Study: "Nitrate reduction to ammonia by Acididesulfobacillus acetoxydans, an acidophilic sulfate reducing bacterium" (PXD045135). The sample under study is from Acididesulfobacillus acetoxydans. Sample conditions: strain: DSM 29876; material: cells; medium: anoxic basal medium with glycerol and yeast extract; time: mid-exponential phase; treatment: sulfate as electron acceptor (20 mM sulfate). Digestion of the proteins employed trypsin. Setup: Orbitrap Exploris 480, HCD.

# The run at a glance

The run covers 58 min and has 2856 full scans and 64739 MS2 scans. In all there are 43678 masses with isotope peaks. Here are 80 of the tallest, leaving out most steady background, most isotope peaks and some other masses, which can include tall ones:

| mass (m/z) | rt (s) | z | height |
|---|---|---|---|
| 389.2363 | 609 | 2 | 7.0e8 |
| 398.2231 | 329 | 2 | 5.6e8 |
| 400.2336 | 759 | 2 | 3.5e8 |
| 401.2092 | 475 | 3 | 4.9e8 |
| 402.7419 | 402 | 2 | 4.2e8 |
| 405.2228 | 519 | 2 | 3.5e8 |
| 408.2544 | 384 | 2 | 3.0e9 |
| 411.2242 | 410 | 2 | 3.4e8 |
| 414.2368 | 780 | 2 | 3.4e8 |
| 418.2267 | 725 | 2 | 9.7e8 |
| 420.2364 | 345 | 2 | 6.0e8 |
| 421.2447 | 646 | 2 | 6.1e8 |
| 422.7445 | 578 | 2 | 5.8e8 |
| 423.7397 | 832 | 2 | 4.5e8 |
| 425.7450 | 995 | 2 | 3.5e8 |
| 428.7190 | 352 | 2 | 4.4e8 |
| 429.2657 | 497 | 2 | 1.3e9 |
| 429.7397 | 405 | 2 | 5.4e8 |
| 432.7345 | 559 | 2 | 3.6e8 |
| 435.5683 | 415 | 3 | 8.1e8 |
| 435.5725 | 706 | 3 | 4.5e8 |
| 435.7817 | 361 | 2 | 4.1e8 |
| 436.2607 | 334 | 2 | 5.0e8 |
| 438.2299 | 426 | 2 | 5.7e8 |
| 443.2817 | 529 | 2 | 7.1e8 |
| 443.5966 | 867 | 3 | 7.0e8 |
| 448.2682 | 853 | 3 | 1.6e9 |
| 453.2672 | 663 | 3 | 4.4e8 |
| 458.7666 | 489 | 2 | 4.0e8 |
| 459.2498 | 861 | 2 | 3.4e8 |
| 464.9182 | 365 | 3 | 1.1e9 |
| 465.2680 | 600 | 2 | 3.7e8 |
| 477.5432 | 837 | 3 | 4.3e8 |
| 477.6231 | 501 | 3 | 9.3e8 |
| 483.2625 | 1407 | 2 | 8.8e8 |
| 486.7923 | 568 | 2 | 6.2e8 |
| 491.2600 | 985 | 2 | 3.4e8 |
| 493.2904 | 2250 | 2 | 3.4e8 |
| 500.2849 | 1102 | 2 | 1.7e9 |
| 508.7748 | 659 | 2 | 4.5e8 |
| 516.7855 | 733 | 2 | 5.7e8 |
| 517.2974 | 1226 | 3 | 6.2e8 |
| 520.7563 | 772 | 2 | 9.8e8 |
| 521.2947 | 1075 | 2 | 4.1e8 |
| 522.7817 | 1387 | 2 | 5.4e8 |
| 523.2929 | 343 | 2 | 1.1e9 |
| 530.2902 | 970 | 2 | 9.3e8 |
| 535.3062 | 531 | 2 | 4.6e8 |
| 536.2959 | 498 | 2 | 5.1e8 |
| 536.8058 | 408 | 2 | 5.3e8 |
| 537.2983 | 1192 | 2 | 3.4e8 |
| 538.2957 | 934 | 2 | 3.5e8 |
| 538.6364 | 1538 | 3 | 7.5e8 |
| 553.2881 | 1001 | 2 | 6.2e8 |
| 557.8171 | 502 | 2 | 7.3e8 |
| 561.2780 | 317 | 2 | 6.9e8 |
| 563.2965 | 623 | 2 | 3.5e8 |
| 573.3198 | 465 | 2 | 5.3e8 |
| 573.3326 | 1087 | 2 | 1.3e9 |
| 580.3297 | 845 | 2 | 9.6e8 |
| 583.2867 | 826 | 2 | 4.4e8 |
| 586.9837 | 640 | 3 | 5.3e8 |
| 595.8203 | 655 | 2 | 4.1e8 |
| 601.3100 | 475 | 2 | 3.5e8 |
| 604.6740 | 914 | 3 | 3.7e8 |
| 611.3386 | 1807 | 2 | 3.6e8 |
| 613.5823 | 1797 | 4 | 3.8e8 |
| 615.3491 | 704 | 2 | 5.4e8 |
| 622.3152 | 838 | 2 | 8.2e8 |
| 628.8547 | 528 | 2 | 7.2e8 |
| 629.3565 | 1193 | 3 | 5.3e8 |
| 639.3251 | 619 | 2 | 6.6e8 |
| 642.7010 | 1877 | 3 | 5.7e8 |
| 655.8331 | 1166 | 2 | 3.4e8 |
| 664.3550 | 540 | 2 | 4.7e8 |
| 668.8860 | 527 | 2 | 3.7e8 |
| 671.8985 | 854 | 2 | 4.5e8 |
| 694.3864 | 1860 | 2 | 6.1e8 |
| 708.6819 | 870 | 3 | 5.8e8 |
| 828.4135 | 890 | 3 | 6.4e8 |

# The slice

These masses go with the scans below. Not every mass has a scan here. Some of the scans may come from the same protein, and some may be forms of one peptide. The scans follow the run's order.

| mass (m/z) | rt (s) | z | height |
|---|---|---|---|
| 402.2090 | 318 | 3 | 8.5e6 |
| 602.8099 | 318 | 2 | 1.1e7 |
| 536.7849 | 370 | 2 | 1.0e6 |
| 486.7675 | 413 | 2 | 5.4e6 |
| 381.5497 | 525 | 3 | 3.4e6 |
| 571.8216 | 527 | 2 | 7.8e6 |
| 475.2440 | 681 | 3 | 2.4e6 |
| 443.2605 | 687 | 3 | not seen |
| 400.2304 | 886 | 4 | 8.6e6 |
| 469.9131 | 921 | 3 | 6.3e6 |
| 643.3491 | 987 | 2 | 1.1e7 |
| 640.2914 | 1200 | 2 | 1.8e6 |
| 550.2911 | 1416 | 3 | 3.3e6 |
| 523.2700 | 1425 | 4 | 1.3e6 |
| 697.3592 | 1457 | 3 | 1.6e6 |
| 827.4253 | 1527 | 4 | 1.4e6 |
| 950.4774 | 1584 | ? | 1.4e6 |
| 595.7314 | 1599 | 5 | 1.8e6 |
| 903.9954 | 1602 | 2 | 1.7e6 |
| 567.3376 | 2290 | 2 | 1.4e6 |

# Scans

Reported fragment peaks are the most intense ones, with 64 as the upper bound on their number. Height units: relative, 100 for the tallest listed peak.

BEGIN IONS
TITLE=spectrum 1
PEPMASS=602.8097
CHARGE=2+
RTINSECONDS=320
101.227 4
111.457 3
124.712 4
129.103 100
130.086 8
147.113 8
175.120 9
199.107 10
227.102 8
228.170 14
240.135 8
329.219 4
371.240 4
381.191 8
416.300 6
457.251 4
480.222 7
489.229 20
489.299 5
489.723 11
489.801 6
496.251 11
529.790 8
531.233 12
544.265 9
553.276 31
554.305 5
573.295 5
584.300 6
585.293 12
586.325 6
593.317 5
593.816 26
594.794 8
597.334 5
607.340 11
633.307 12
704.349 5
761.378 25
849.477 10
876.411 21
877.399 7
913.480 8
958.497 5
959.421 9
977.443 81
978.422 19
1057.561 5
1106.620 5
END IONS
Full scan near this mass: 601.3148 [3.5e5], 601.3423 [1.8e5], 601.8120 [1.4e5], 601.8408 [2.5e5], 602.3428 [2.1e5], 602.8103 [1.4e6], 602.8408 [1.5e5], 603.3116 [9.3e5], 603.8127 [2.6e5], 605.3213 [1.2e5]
Peptide matches:
1. VKTDGAHASYR (confidence 99%)
What each peak is:
- 175.120: y1
- 496.251: y4
- 633.307: y5
- 704.349: y6
- 761.378: y7
- 381.191: y7++
- 876.411: y8
- 977.443: y9
- 489.229: y9++
- 553.276: y10++
- 228.170: b2
- 329.219: b3
- 959.421: y9-H2O
- 480.222: y9-H2O++
- 544.265: y10-H2O++

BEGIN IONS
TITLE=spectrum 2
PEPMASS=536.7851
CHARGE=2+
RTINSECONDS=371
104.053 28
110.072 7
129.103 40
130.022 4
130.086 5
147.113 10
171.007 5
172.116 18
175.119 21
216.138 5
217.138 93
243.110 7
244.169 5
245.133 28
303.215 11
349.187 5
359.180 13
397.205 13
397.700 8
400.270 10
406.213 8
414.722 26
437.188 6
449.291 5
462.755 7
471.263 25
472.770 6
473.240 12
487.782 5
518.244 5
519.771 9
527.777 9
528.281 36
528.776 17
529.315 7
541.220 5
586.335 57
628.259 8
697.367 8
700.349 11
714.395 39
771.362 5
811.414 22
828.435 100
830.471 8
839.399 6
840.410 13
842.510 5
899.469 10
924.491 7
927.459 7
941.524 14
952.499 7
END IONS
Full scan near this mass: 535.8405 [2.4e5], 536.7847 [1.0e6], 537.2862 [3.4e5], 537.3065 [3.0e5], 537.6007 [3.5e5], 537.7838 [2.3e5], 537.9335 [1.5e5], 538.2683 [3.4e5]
Peptide matches:
1. MLNQGERPK (confidence 99%)
What each peak is:
- 147.113: y1
- 244.169: y2
- 400.270: y3
- 529.315: y4
- 586.335: y5
- 714.395: y6
- 828.435: y7
- 414.722: y7++
- 941.524: y8
- 471.263: y8++
- 245.133: b2
- 359.180: b3
- 129.103: y1-H2O
- 130.086: y1-NH3
- 697.367: y6-NH3
- 349.187: y6-NH3++
- 811.414: y7-NH3
- 406.213: y7-NH3++
- 924.491: y8-NH3
- 462.755: y8-NH3++
- 217.138: a2
- 527.777: precursor-H2O++
- 528.281: precursor-NH3++
- 243.110: internal-NQ
- 104.053: imm. M

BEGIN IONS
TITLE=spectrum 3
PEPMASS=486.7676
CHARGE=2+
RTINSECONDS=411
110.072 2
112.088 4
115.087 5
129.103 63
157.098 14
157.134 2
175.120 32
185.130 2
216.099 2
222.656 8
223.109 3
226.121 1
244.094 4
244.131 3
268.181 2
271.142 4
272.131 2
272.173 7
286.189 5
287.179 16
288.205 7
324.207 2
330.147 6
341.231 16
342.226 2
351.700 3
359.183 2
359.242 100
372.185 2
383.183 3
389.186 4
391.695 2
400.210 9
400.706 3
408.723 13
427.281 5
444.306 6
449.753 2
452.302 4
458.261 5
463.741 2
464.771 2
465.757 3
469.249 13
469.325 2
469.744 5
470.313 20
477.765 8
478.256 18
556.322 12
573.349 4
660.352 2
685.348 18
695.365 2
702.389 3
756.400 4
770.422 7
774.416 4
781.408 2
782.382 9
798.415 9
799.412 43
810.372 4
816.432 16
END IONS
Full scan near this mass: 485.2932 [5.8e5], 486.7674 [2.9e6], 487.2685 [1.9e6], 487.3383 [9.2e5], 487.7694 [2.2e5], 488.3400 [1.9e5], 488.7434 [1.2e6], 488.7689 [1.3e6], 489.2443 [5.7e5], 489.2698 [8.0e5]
Peptide matches:
1. GVNEERLR (confidence 99%)
What each peak is:
- 175.120: y1
- 288.205: y2
- 444.306: y3
- 573.349: y4
- 287.179: y4++
- 702.389: y5
- 351.700: y5++
- 816.432: y6
- 408.723: y6++
- 458.261: y7++
- 157.098: b2
- 271.142: b3
- 798.415: b7
- 427.281: y3-NH3
- 556.322: y4-NH3
- 799.412: y6-NH3
- 400.210: y6-NH3++
- 129.103: a2
- 770.422: a7
- 477.765: precursor-H2O++
- 478.256: precursor-NH3++
- 216.099: internal-NE-CO
- 244.094: internal-NE
- 112.088: imm. R-NH3

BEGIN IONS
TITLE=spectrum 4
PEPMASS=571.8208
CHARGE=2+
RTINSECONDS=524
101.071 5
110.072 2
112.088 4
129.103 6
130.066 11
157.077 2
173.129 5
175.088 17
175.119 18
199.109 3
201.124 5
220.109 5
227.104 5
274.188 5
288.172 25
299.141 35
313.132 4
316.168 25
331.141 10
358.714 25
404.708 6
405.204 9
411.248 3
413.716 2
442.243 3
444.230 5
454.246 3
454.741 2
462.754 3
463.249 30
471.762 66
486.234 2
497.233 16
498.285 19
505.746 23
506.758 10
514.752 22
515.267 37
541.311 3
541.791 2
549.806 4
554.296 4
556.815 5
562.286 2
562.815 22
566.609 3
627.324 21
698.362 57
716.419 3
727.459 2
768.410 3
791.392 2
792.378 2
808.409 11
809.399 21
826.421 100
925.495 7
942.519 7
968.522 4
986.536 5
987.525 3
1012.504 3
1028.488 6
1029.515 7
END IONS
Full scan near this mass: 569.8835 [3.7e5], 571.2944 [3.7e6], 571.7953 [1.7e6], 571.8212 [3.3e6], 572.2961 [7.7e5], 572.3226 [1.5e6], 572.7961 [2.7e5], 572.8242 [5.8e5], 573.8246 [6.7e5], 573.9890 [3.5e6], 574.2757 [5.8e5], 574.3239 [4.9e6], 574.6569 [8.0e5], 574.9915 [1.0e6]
Peptide matches:
1. LSPEGTINRR (confidence 95%)
What each peak is:
- 175.119: y1
- 716.419: y6
- 358.714: y6++
- 942.519: y8
- 471.762: y8++
- 201.124: b2
- 968.522: b9
- 925.495: y8-NH3
- 462.754: y8-H2O++
- 463.249: y8-NH3++
- 506.758: y9-NH3++
- 173.129: a2
- 562.815: precursor-H2O++
- 112.088: imm. R-NH3

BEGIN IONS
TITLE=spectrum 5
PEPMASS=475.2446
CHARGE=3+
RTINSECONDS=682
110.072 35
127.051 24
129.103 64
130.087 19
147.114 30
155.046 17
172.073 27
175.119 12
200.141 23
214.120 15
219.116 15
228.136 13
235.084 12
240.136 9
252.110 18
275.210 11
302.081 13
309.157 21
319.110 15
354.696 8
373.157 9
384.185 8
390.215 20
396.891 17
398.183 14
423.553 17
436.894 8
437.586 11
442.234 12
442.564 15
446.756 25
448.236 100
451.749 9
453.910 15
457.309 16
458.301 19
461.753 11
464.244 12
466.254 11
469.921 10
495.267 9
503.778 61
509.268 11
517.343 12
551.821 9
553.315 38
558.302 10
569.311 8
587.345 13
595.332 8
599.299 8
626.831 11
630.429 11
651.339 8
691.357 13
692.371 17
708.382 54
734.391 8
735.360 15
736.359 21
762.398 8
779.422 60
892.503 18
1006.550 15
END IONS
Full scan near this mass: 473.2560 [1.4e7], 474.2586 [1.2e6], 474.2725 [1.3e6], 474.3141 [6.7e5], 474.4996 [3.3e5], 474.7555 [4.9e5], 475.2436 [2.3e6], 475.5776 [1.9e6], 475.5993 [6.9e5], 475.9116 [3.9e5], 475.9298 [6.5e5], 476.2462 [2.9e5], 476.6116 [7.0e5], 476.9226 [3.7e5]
Peptide matches:
1. GNM[Oxidation]VNLAGYRGQK (confidence 99%)
What each peak is:
- 147.114: y1
- 708.382: y6
- 354.696: y6++
- 779.422: y7
- 390.215: y7++
- 892.503: y8
- 446.756: y8++
- 1006.550: y9
- 503.778: y9++
- 553.315: y10++
- 626.831: y11++
- 172.073: b2
- 319.110: b3
- 129.103: y1-H2O
- 130.087: y1-NH3
- 691.357: y6-NH3
- 762.398: y7-NH3
- 495.267: y9-NH3++
- 155.046: b2-NH3
- 302.081: b3-NH3
- 453.910: precursor-CH4SO+++
- 448.236: internal-AGYR

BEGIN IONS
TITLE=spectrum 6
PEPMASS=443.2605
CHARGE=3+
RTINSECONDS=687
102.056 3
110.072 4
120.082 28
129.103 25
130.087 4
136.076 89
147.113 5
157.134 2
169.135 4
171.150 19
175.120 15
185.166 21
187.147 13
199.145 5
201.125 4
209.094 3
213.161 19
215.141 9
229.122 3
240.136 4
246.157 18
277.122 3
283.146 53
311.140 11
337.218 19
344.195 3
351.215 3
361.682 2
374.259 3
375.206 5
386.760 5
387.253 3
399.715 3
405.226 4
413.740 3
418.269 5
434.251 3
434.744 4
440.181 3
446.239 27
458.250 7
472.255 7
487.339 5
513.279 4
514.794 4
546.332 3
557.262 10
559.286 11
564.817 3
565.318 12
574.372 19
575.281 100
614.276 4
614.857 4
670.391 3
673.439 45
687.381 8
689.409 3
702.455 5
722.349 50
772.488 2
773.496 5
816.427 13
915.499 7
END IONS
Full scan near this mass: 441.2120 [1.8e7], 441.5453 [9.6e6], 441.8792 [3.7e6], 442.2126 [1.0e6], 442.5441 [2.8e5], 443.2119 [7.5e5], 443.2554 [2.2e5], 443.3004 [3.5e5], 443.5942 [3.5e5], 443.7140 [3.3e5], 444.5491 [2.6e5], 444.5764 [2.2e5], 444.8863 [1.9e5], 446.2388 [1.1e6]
Peptide matches:
1. VVTLVEKSPEAR (confidence 99%)
What each peak is:
- 175.120: y1
- 246.157: y2
- 375.206: y3
- 472.255: y4
- 559.286: y5
- 687.381: y6
- 344.195: y6++
- 816.427: y7
- 915.499: y8
- 458.250: y8++
- 514.794: y9++
- 565.318: y10++
- 614.857: y11++
- 199.145: b2
- 399.715: y7-H2O++
- 171.150: a2
- 102.056: imm. E
Likely also present: YFEAEAR, charge 2, m/z 443.21; its peaks: b2 311.140, b3 440.181, y4 446.239, y5 575.281, y6 722.349

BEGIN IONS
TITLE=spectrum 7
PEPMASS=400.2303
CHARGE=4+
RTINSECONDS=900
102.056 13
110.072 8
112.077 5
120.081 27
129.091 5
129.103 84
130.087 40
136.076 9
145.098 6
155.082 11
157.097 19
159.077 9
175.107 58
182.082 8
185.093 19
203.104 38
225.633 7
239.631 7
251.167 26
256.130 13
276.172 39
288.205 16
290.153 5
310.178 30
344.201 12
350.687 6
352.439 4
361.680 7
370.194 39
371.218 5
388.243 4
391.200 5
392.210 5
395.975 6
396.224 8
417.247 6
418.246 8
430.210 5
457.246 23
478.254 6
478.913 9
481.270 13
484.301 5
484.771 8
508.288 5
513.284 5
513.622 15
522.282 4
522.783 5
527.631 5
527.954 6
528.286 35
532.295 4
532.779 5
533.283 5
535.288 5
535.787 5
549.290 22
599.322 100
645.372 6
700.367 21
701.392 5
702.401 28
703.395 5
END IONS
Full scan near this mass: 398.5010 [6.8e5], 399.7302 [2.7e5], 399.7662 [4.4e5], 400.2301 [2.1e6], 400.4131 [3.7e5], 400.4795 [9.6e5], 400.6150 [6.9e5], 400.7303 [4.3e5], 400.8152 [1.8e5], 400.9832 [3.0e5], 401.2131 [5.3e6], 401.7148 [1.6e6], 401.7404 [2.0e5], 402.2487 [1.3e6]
Peptide matches:
1. RRLEENIGELGRR (confidence 99%)
What each peak is:
- 388.243: y3
- 130.087: y3+++
- 251.167: y4++
- 344.201: y6++
- 522.282: y9++
- 481.270: y12+++
- 484.771: b8++
- 549.290: b9++
- 371.218: y3-NH3
- 484.301: y4-NH3
- 513.284: y9-H2O++
- 391.200: b6-NH3++
- 703.395: b12-H2O++
- 395.975: precursor-NH3++++
- 102.056: imm. E
- 396.224: precursor-NH3++++ iso1
- 522.783: y9++ iso1
Likely also present: TTAAFKY, charge 2, m/z 401.21; its peaks: y1 182.082, b2 203.104, y2 310.178, y3 457.246, y4 528.286, y5 599.322, y6 700.367

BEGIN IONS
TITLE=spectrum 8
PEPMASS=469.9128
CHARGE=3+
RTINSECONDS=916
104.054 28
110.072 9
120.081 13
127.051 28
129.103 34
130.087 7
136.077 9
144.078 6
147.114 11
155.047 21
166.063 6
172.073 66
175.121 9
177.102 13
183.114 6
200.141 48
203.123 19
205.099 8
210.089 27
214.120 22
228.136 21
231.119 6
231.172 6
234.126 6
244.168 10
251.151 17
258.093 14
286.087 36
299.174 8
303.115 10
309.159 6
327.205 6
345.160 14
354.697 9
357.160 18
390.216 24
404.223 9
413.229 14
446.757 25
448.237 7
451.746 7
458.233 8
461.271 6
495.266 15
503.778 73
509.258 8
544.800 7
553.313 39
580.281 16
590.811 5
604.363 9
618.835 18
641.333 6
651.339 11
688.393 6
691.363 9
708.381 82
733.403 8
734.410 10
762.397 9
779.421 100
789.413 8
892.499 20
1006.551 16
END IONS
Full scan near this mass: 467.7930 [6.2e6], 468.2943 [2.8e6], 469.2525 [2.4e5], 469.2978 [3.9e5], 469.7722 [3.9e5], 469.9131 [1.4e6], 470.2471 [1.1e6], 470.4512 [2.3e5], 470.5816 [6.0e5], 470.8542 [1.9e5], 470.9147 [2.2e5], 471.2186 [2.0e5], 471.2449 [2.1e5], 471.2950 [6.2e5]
Compared with scan 5, the neutral mass is about 16.00 Da lighter. Recurring here: scan 5's y6++, y7, y7++, y8, y8++, y9, y9++ and y10++. Moved by the same mass, divided by the ion's charge: scan 5's b3 to 303.115, y11++ to 618.835.
Peptide matches:
1. GNMVNLAGYRGQK (confidence 99%)
What each peak is:
- 147.114: y1
- 708.381: y6
- 354.697: y6++
- 779.421: y7
- 390.216: y7++
- 892.499: y8
- 446.757: y8++
- 1006.551: y9
- 503.778: y9++
- 553.313: y10++
- 618.835: y11++
- 172.073: b2
- 303.115: b3
- 129.103: y1-H2O
- 130.087: y1-NH3
- 691.363: y6-NH3
- 762.397: y7-NH3
- 495.266: y9-NH3++
- 544.800: y10-NH3++
- 155.047: b2-NH3
- 286.087: b3-NH3
- 144.078: a2
- 200.141: internal-NL-CO
- 203.123: internal-MV-CO
- 214.120: internal-VN
- 228.136: internal-NL
- 231.119: internal-MV
- 299.174: internal-NLA
- 327.205: internal-VNL
- 345.160: internal-NMV
- 448.237: internal-AGYR
- 104.054: imm. M
- 136.077: imm. Y

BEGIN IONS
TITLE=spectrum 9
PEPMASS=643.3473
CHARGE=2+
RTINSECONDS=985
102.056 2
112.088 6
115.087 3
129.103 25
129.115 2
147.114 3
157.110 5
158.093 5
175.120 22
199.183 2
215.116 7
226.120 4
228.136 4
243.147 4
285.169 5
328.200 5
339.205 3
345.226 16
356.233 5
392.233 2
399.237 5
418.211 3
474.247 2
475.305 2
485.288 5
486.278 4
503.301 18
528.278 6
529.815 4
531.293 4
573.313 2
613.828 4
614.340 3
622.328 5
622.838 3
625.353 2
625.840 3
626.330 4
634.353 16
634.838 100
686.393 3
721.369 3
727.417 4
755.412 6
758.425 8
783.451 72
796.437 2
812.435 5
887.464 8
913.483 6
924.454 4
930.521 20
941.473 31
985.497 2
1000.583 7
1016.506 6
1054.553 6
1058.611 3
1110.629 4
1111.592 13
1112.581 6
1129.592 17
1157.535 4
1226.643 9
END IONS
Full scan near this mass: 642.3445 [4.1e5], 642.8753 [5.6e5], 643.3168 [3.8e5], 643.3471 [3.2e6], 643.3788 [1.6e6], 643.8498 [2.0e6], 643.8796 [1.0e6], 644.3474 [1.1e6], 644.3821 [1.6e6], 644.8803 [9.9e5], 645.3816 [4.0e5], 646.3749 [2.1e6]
Peptide matches:
1. RLEENIGELGR (confidence 99%)
What each peak is:
- 175.120: y1
- 345.226: y3
- 531.293: y5
- 758.425: y7
- 887.464: y8
- 1016.506: y9
- 1129.592: y10
- 399.237: b3
- 528.278: b4
- 755.412: b6
- 812.435: b7
- 941.473: b8
- 1054.553: b9
- 1111.592: b10
- 157.110: y1-H2O
- 158.093: y1-NH3
- 215.116: y2-NH3
- 328.200: y3-NH3
- 924.454: b8-NH3
- 129.115: a1
- 727.417: a6
- 913.483: a8
- 634.353: precursor-H2O++
- 634.838: precursor-NH3++
- 102.056: imm. E
- 112.088: imm. R-NH3
Likely also present: LNKFPLVQNGR, charge 2, m/z 643.37; its peaks: b2 228.136, b3 356.233, y4 474.247, b4 503.301, y5 573.313, y7 783.451, y8 930.521, y9 1058.611

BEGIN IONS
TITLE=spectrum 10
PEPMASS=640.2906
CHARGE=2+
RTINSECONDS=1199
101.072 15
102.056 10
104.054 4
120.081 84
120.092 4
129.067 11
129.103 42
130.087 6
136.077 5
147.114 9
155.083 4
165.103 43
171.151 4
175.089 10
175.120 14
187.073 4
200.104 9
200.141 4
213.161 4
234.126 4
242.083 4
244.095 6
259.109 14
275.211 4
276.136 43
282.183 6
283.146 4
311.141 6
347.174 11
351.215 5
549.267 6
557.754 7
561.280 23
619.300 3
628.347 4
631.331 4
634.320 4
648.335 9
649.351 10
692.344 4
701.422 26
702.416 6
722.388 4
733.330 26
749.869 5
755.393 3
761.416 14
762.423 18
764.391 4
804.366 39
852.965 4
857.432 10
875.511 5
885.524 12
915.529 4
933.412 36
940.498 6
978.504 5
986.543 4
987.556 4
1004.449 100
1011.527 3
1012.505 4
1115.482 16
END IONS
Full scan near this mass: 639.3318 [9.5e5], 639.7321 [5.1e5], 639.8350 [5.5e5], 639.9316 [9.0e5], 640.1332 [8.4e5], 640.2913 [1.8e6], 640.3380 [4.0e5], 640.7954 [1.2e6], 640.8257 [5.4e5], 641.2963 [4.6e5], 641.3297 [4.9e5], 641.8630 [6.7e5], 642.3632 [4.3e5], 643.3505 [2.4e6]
Peptide matches:
1. FQAEAGDWAER (confidence 99%)
What each peak is:
- 175.120: y1
- 561.280: y4
- 733.330: y6
- 804.366: y7
- 933.412: y8
- 1004.449: y9
- 276.136: b2
- 347.174: b3
- 1115.482: y10-NH3
- 557.754: y10-H2O++
- 259.109: b2-NH3
- 129.067: internal-AG
- 200.104: internal-QA
- 244.095: internal-AGD
- 101.072: imm. Q
- 102.056: imm. E
- 120.081: imm. F

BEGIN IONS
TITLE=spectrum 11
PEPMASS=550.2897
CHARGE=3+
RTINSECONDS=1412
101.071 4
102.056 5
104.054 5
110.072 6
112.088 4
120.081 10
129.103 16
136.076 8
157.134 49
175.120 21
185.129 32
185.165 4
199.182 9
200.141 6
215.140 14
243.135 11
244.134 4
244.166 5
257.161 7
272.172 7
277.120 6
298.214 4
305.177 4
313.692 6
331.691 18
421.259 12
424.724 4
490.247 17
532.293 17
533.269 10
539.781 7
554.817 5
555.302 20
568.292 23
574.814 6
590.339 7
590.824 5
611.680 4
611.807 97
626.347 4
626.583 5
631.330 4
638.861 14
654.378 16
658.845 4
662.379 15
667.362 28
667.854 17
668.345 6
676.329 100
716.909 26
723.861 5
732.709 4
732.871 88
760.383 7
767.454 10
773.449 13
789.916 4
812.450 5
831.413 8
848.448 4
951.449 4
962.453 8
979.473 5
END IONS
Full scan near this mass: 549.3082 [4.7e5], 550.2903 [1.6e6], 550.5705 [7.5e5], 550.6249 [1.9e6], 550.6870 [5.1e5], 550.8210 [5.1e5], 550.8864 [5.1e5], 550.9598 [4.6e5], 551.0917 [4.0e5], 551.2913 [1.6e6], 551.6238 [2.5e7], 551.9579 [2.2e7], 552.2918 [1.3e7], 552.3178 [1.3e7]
Peptide matches:
1. ALIESGVMADYARPR (confidence 99%)
What each peak is:
- 175.120: y1
- 272.172: y2
- 662.379: y5
- 331.691: y5++
- 848.448: y7
- 424.724: y7++
- 490.247: y8++
- 539.781: y9++
- 568.292: y10++
- 611.807: y11++
- 676.329: y12++
- 732.871: y13++
- 185.129: b2
- 298.214: b3
- 760.383: y6-NH3
- 831.413: y7-NH3
- 962.453: y8-NH3
- 723.861: y13-H2O++
- 157.134: a2
- 215.140: internal-IE-CO
- 243.135: internal-IE
- 102.056: imm. E
- 104.054: imm. M
- 112.088: imm. R-NH3
- 136.076: imm. Y

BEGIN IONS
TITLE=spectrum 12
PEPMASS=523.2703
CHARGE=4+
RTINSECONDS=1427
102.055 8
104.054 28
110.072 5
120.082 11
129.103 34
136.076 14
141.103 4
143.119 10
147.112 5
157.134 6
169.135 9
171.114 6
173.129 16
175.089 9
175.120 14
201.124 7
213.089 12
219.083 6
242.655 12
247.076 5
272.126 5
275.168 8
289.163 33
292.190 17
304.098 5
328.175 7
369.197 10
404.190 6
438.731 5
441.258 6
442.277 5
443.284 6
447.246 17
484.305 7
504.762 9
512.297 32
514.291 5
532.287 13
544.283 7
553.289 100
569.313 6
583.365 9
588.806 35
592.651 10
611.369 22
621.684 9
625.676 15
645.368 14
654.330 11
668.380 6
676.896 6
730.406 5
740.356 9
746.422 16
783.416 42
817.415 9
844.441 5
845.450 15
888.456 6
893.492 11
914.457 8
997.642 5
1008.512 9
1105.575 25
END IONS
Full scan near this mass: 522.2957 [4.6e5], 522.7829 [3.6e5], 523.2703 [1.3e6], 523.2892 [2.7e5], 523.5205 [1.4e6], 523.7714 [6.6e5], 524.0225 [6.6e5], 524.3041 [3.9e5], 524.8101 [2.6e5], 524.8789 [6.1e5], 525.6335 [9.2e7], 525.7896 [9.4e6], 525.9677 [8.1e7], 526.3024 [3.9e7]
Peptide matches:
1. GNRIAVGDMAPDFTLKDNR (confidence 99%)
What each peak is:
- 175.120: y1
- 289.163: y2
- 404.190: y3
- 532.287: y4
- 645.368: y5
- 746.422: y6
- 893.492: y7
- 447.246: y7++
- 1008.512: y8
- 504.762: y8++
- 1105.575: y9
- 553.289: y9++
- 369.197: y9+++
- 588.806: y10++
- 654.330: y11++
- 740.356: y13++
- 328.175: b3
- 441.258: b4
- 512.297: b5
- 611.369: b6
- 668.380: b7
- 783.416: b8
- 914.457: b9
- 438.731: y7-NH3++
- 544.283: y9-H2O++
- 484.305: a5
- 143.119: internal-AV-CO
- 171.114: internal-AV
- 213.089: internal-PD
- 219.083: internal-DM-CO
- 247.076: internal-DM
- 272.126: internal-VGD
- 304.098: internal-GDM
- 104.054: imm. M
- 120.082: imm. F

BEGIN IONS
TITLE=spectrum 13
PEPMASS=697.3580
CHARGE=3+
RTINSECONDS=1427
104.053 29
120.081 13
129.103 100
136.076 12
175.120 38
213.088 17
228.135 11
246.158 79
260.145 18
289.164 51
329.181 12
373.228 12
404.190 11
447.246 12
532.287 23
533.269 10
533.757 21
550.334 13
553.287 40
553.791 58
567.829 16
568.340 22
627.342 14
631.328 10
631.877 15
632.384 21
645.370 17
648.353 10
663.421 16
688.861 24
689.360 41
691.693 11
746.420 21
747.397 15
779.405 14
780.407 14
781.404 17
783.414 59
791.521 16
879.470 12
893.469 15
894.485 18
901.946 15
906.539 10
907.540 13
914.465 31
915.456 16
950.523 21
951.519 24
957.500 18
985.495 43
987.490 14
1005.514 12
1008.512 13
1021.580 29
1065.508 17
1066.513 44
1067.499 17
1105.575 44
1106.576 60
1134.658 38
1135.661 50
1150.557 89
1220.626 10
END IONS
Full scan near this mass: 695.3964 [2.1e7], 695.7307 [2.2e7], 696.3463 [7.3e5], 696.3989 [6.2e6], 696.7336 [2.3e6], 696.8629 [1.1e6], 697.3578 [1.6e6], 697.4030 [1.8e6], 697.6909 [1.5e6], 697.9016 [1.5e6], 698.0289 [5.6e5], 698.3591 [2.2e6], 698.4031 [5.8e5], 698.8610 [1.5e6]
Same neutral mass as scan 12, in a different charge state and at about the same time. Shared peaks include that scan's y3, y4, y5, y6, y7++, y8, y9 and y9++.
Peptide matches:
1. GNRIAVGDMAPDFTLKDNR (confidence 99%)
What each peak is:
- 175.120: y1
- 289.164: y2
- 404.190: y3
- 532.287: y4
- 645.370: y5
- 746.420: y6
- 447.246: y7++
- 1008.512: y8
- 1105.575: y9
- 553.287: y9++
- 783.414: b8
- 914.465: b9
- 985.495: b10
- 1065.508: b11-NH3
- 533.269: b11-NH3++
- 957.500: a10
- 228.135: internal-AVG
- 104.053: imm. M
- 120.081: imm. F
- 1106.576: y9 iso1
Likely also present: MKLDDKLYLVR, charge 2, m/z 697.40; its peaks: b2 260.145, b3 373.228, y4 550.334, y5 663.421, y6 791.521, y9 1134.658

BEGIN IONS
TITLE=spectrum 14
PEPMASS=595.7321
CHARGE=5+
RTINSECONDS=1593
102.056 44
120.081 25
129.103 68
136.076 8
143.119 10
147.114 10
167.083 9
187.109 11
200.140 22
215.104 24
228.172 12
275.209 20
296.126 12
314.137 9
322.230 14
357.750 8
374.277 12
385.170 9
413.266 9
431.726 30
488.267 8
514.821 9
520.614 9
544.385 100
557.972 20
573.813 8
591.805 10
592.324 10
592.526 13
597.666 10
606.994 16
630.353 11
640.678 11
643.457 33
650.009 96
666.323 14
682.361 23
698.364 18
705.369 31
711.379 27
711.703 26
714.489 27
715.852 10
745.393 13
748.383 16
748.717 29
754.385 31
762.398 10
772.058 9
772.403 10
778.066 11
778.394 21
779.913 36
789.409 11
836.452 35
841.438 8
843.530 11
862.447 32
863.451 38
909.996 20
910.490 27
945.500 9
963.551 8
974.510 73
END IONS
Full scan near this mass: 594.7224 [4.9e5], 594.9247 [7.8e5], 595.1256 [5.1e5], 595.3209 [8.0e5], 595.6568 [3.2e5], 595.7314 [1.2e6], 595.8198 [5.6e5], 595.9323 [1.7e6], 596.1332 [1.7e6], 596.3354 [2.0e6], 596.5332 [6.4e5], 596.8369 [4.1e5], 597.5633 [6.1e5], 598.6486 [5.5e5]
Peptide matches: unknown

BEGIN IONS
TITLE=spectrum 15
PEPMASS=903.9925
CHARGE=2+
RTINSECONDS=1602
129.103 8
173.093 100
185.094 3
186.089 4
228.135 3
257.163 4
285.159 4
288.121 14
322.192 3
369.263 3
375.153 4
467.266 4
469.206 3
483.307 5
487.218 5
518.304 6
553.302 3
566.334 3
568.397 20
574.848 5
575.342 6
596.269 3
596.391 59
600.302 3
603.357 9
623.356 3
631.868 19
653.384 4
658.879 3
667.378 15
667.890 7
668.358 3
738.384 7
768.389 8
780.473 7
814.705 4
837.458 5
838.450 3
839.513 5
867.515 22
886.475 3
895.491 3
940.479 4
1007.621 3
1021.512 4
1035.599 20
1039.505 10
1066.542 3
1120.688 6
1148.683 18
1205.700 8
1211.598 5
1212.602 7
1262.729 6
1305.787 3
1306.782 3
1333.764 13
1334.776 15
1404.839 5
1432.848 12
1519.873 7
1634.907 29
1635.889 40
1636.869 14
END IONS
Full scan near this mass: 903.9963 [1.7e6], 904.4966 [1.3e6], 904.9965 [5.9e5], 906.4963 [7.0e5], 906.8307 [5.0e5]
Peptide matches:
1. RLVNIPSSPALGGAVSDPG (confidence 99%)
What each peak is:
- 173.093: y2
- 288.121: y3
- 375.153: y4
- 940.479: y11
- 1211.598: y14
- 369.263: b3
- 483.307: b4
- 596.391: b5
- 780.473: b7
- 867.515: b8
- 1035.599: b10
- 518.304: b10++
- 1148.683: b11
- 574.848: b11++
- 1205.700: b12
- 603.357: b12++
- 1262.729: b13
- 631.868: b13++
- 1333.764: b14
- 1519.873: b16
- 1634.907: b17
- 566.334: b11-NH3++
- 623.356: b13-NH3++
- 658.879: b14-NH3++
- 568.397: a5
- 839.513: a8
- 1120.688: a11
- 185.094: internal-PS
- 186.089: internal-GGA
- 228.135: internal-NI
- 285.159: internal-GGAV
- 467.266: internal-PALGGA
- 553.302: internal-PSSPAL
- 1212.602: y14 iso1
- 1334.776: b14 iso1

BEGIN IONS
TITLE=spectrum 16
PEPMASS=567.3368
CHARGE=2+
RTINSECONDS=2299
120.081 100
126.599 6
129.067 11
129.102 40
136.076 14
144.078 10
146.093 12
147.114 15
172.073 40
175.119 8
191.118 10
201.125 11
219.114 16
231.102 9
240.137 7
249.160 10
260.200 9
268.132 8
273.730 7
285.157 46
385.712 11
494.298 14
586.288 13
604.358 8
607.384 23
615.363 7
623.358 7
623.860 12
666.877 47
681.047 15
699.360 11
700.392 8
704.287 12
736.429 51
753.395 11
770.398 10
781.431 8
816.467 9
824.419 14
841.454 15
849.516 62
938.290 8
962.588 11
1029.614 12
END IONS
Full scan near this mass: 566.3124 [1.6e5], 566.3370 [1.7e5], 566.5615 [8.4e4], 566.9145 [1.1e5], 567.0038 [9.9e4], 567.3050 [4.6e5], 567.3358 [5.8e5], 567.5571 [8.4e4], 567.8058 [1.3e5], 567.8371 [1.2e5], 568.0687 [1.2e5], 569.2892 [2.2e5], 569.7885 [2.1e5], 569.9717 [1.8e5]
Peptide matches:
1. NGLLELSFLK (confidence 99%)
What each peak is:
- 147.114: y1
- 260.200: y2
- 494.298: y4
- 607.384: y5
- 736.429: y6
- 849.516: y7
- 172.073: b2
- 285.157: b3
- 129.102: y1-H2O
- 268.132: b3-NH3
- 144.078: a2
- 201.125: internal-LS
- 120.081: imm. F

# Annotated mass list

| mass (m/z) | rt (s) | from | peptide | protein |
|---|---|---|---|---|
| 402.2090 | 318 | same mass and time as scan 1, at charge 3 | VKTDGAHASYR | Hsp20/alpha crystallin family (A0A8S0X6J1) |
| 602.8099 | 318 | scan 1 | VKTDGAHASYR | Hsp20/alpha crystallin family (A0A8S0X6J1) |
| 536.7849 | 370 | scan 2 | MLNQGERPK | 5-formyltetrahydrofolate cyclo-ligase-like domain protein (A0A8S0W2U0) |
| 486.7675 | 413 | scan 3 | GVNEERLR | Methionine synthase vitamin-B12 independent (A0A8S0VYC9) |
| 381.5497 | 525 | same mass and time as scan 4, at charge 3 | LSPEGTINRR | DegT/DnrJ/EryC1/StrS aminotransferase family (A0A8S0W5I8) |
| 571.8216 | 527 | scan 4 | LSPEGTINRR | DegT/DnrJ/EryC1/StrS aminotransferase family (A0A8S0W5I8) |
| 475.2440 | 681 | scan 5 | GNM[Oxidation]VNLAGYRGQK | Alkyl hydroperoxide reductase subunit C-like protein (A0A8S0X5W7) |
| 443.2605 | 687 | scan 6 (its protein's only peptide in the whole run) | VVTLVEKSPEAR | histidine kinase (A0A8S0WPF4) (rests on one peptide) |
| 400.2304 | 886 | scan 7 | RRLEENIGELGRR | Methionine synthase vitamin-B12 independent (A0A8S0VYC9) |
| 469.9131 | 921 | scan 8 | GNMVNLAGYRGQK | Alkyl hydroperoxide reductase subunit C-like protein (A0A8S0X5W7) |
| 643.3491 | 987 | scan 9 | RLEENIGELGR | Methionine synthase vitamin-B12 independent (A0A8S0VYC9) |
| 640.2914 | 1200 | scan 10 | FQAEAGDWAER | Methionine synthase vitamin-B12 independent (A0A8S0VYC9) |
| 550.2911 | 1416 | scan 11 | ALIESGVMADYARPR | Methionine synthase vitamin-B12 independent (A0A8S0VYC9) |
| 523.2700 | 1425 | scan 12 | GNRIAVGDMAPDFTLKDNR | Alkyl hydroperoxide reductase subunit C-like protein (A0A8S0X5W7) |
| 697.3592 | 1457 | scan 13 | GNRIAVGDMAPDFTLKDNR | Alkyl hydroperoxide reductase subunit C-like protein (A0A8S0X5W7) |
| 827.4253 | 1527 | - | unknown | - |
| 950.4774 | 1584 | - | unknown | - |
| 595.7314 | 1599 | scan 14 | unknown | - |
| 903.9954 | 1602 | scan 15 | RLVNIPSSPALGGAVSDPG | DegT/DnrJ/EryC1/StrS aminotransferase family (A0A8S0W5I8) |
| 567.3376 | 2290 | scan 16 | NGLLELSFLK | Hsp20/alpha crystallin family (A0A8S0X6J1) |

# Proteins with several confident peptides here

- Scans 1 and 16: 2 peptides of Hsp20/alpha crystallin family (DEACI_1745, A0A8S0X6J1). These scans cover residues 108-128 of its 142 residues.
- Scans 3, 7, 9, 10 and 11: 5 peptides of Methionine synthase vitamin-B12 independent (DEACI_0215, A0A8S0VYC9). These scans cover residues 75-100 and 317-337 of its 371 residues.
- Scans 4 and 15: 2 peptides of DegT/DnrJ/EryC1/StrS aminotransferase family (DEACI_2050, A0A8S0W5I8). These scans cover residues 155-164 and 388-406 of its 406 residues.
- Scans 5, 8, 12 and 13: 2 peptides of Alkyl hydroperoxide reductase subunit C-like protein (DEACI_2632, A0A8S0X5W7). These scans cover residues 2-33 of its 154 residues.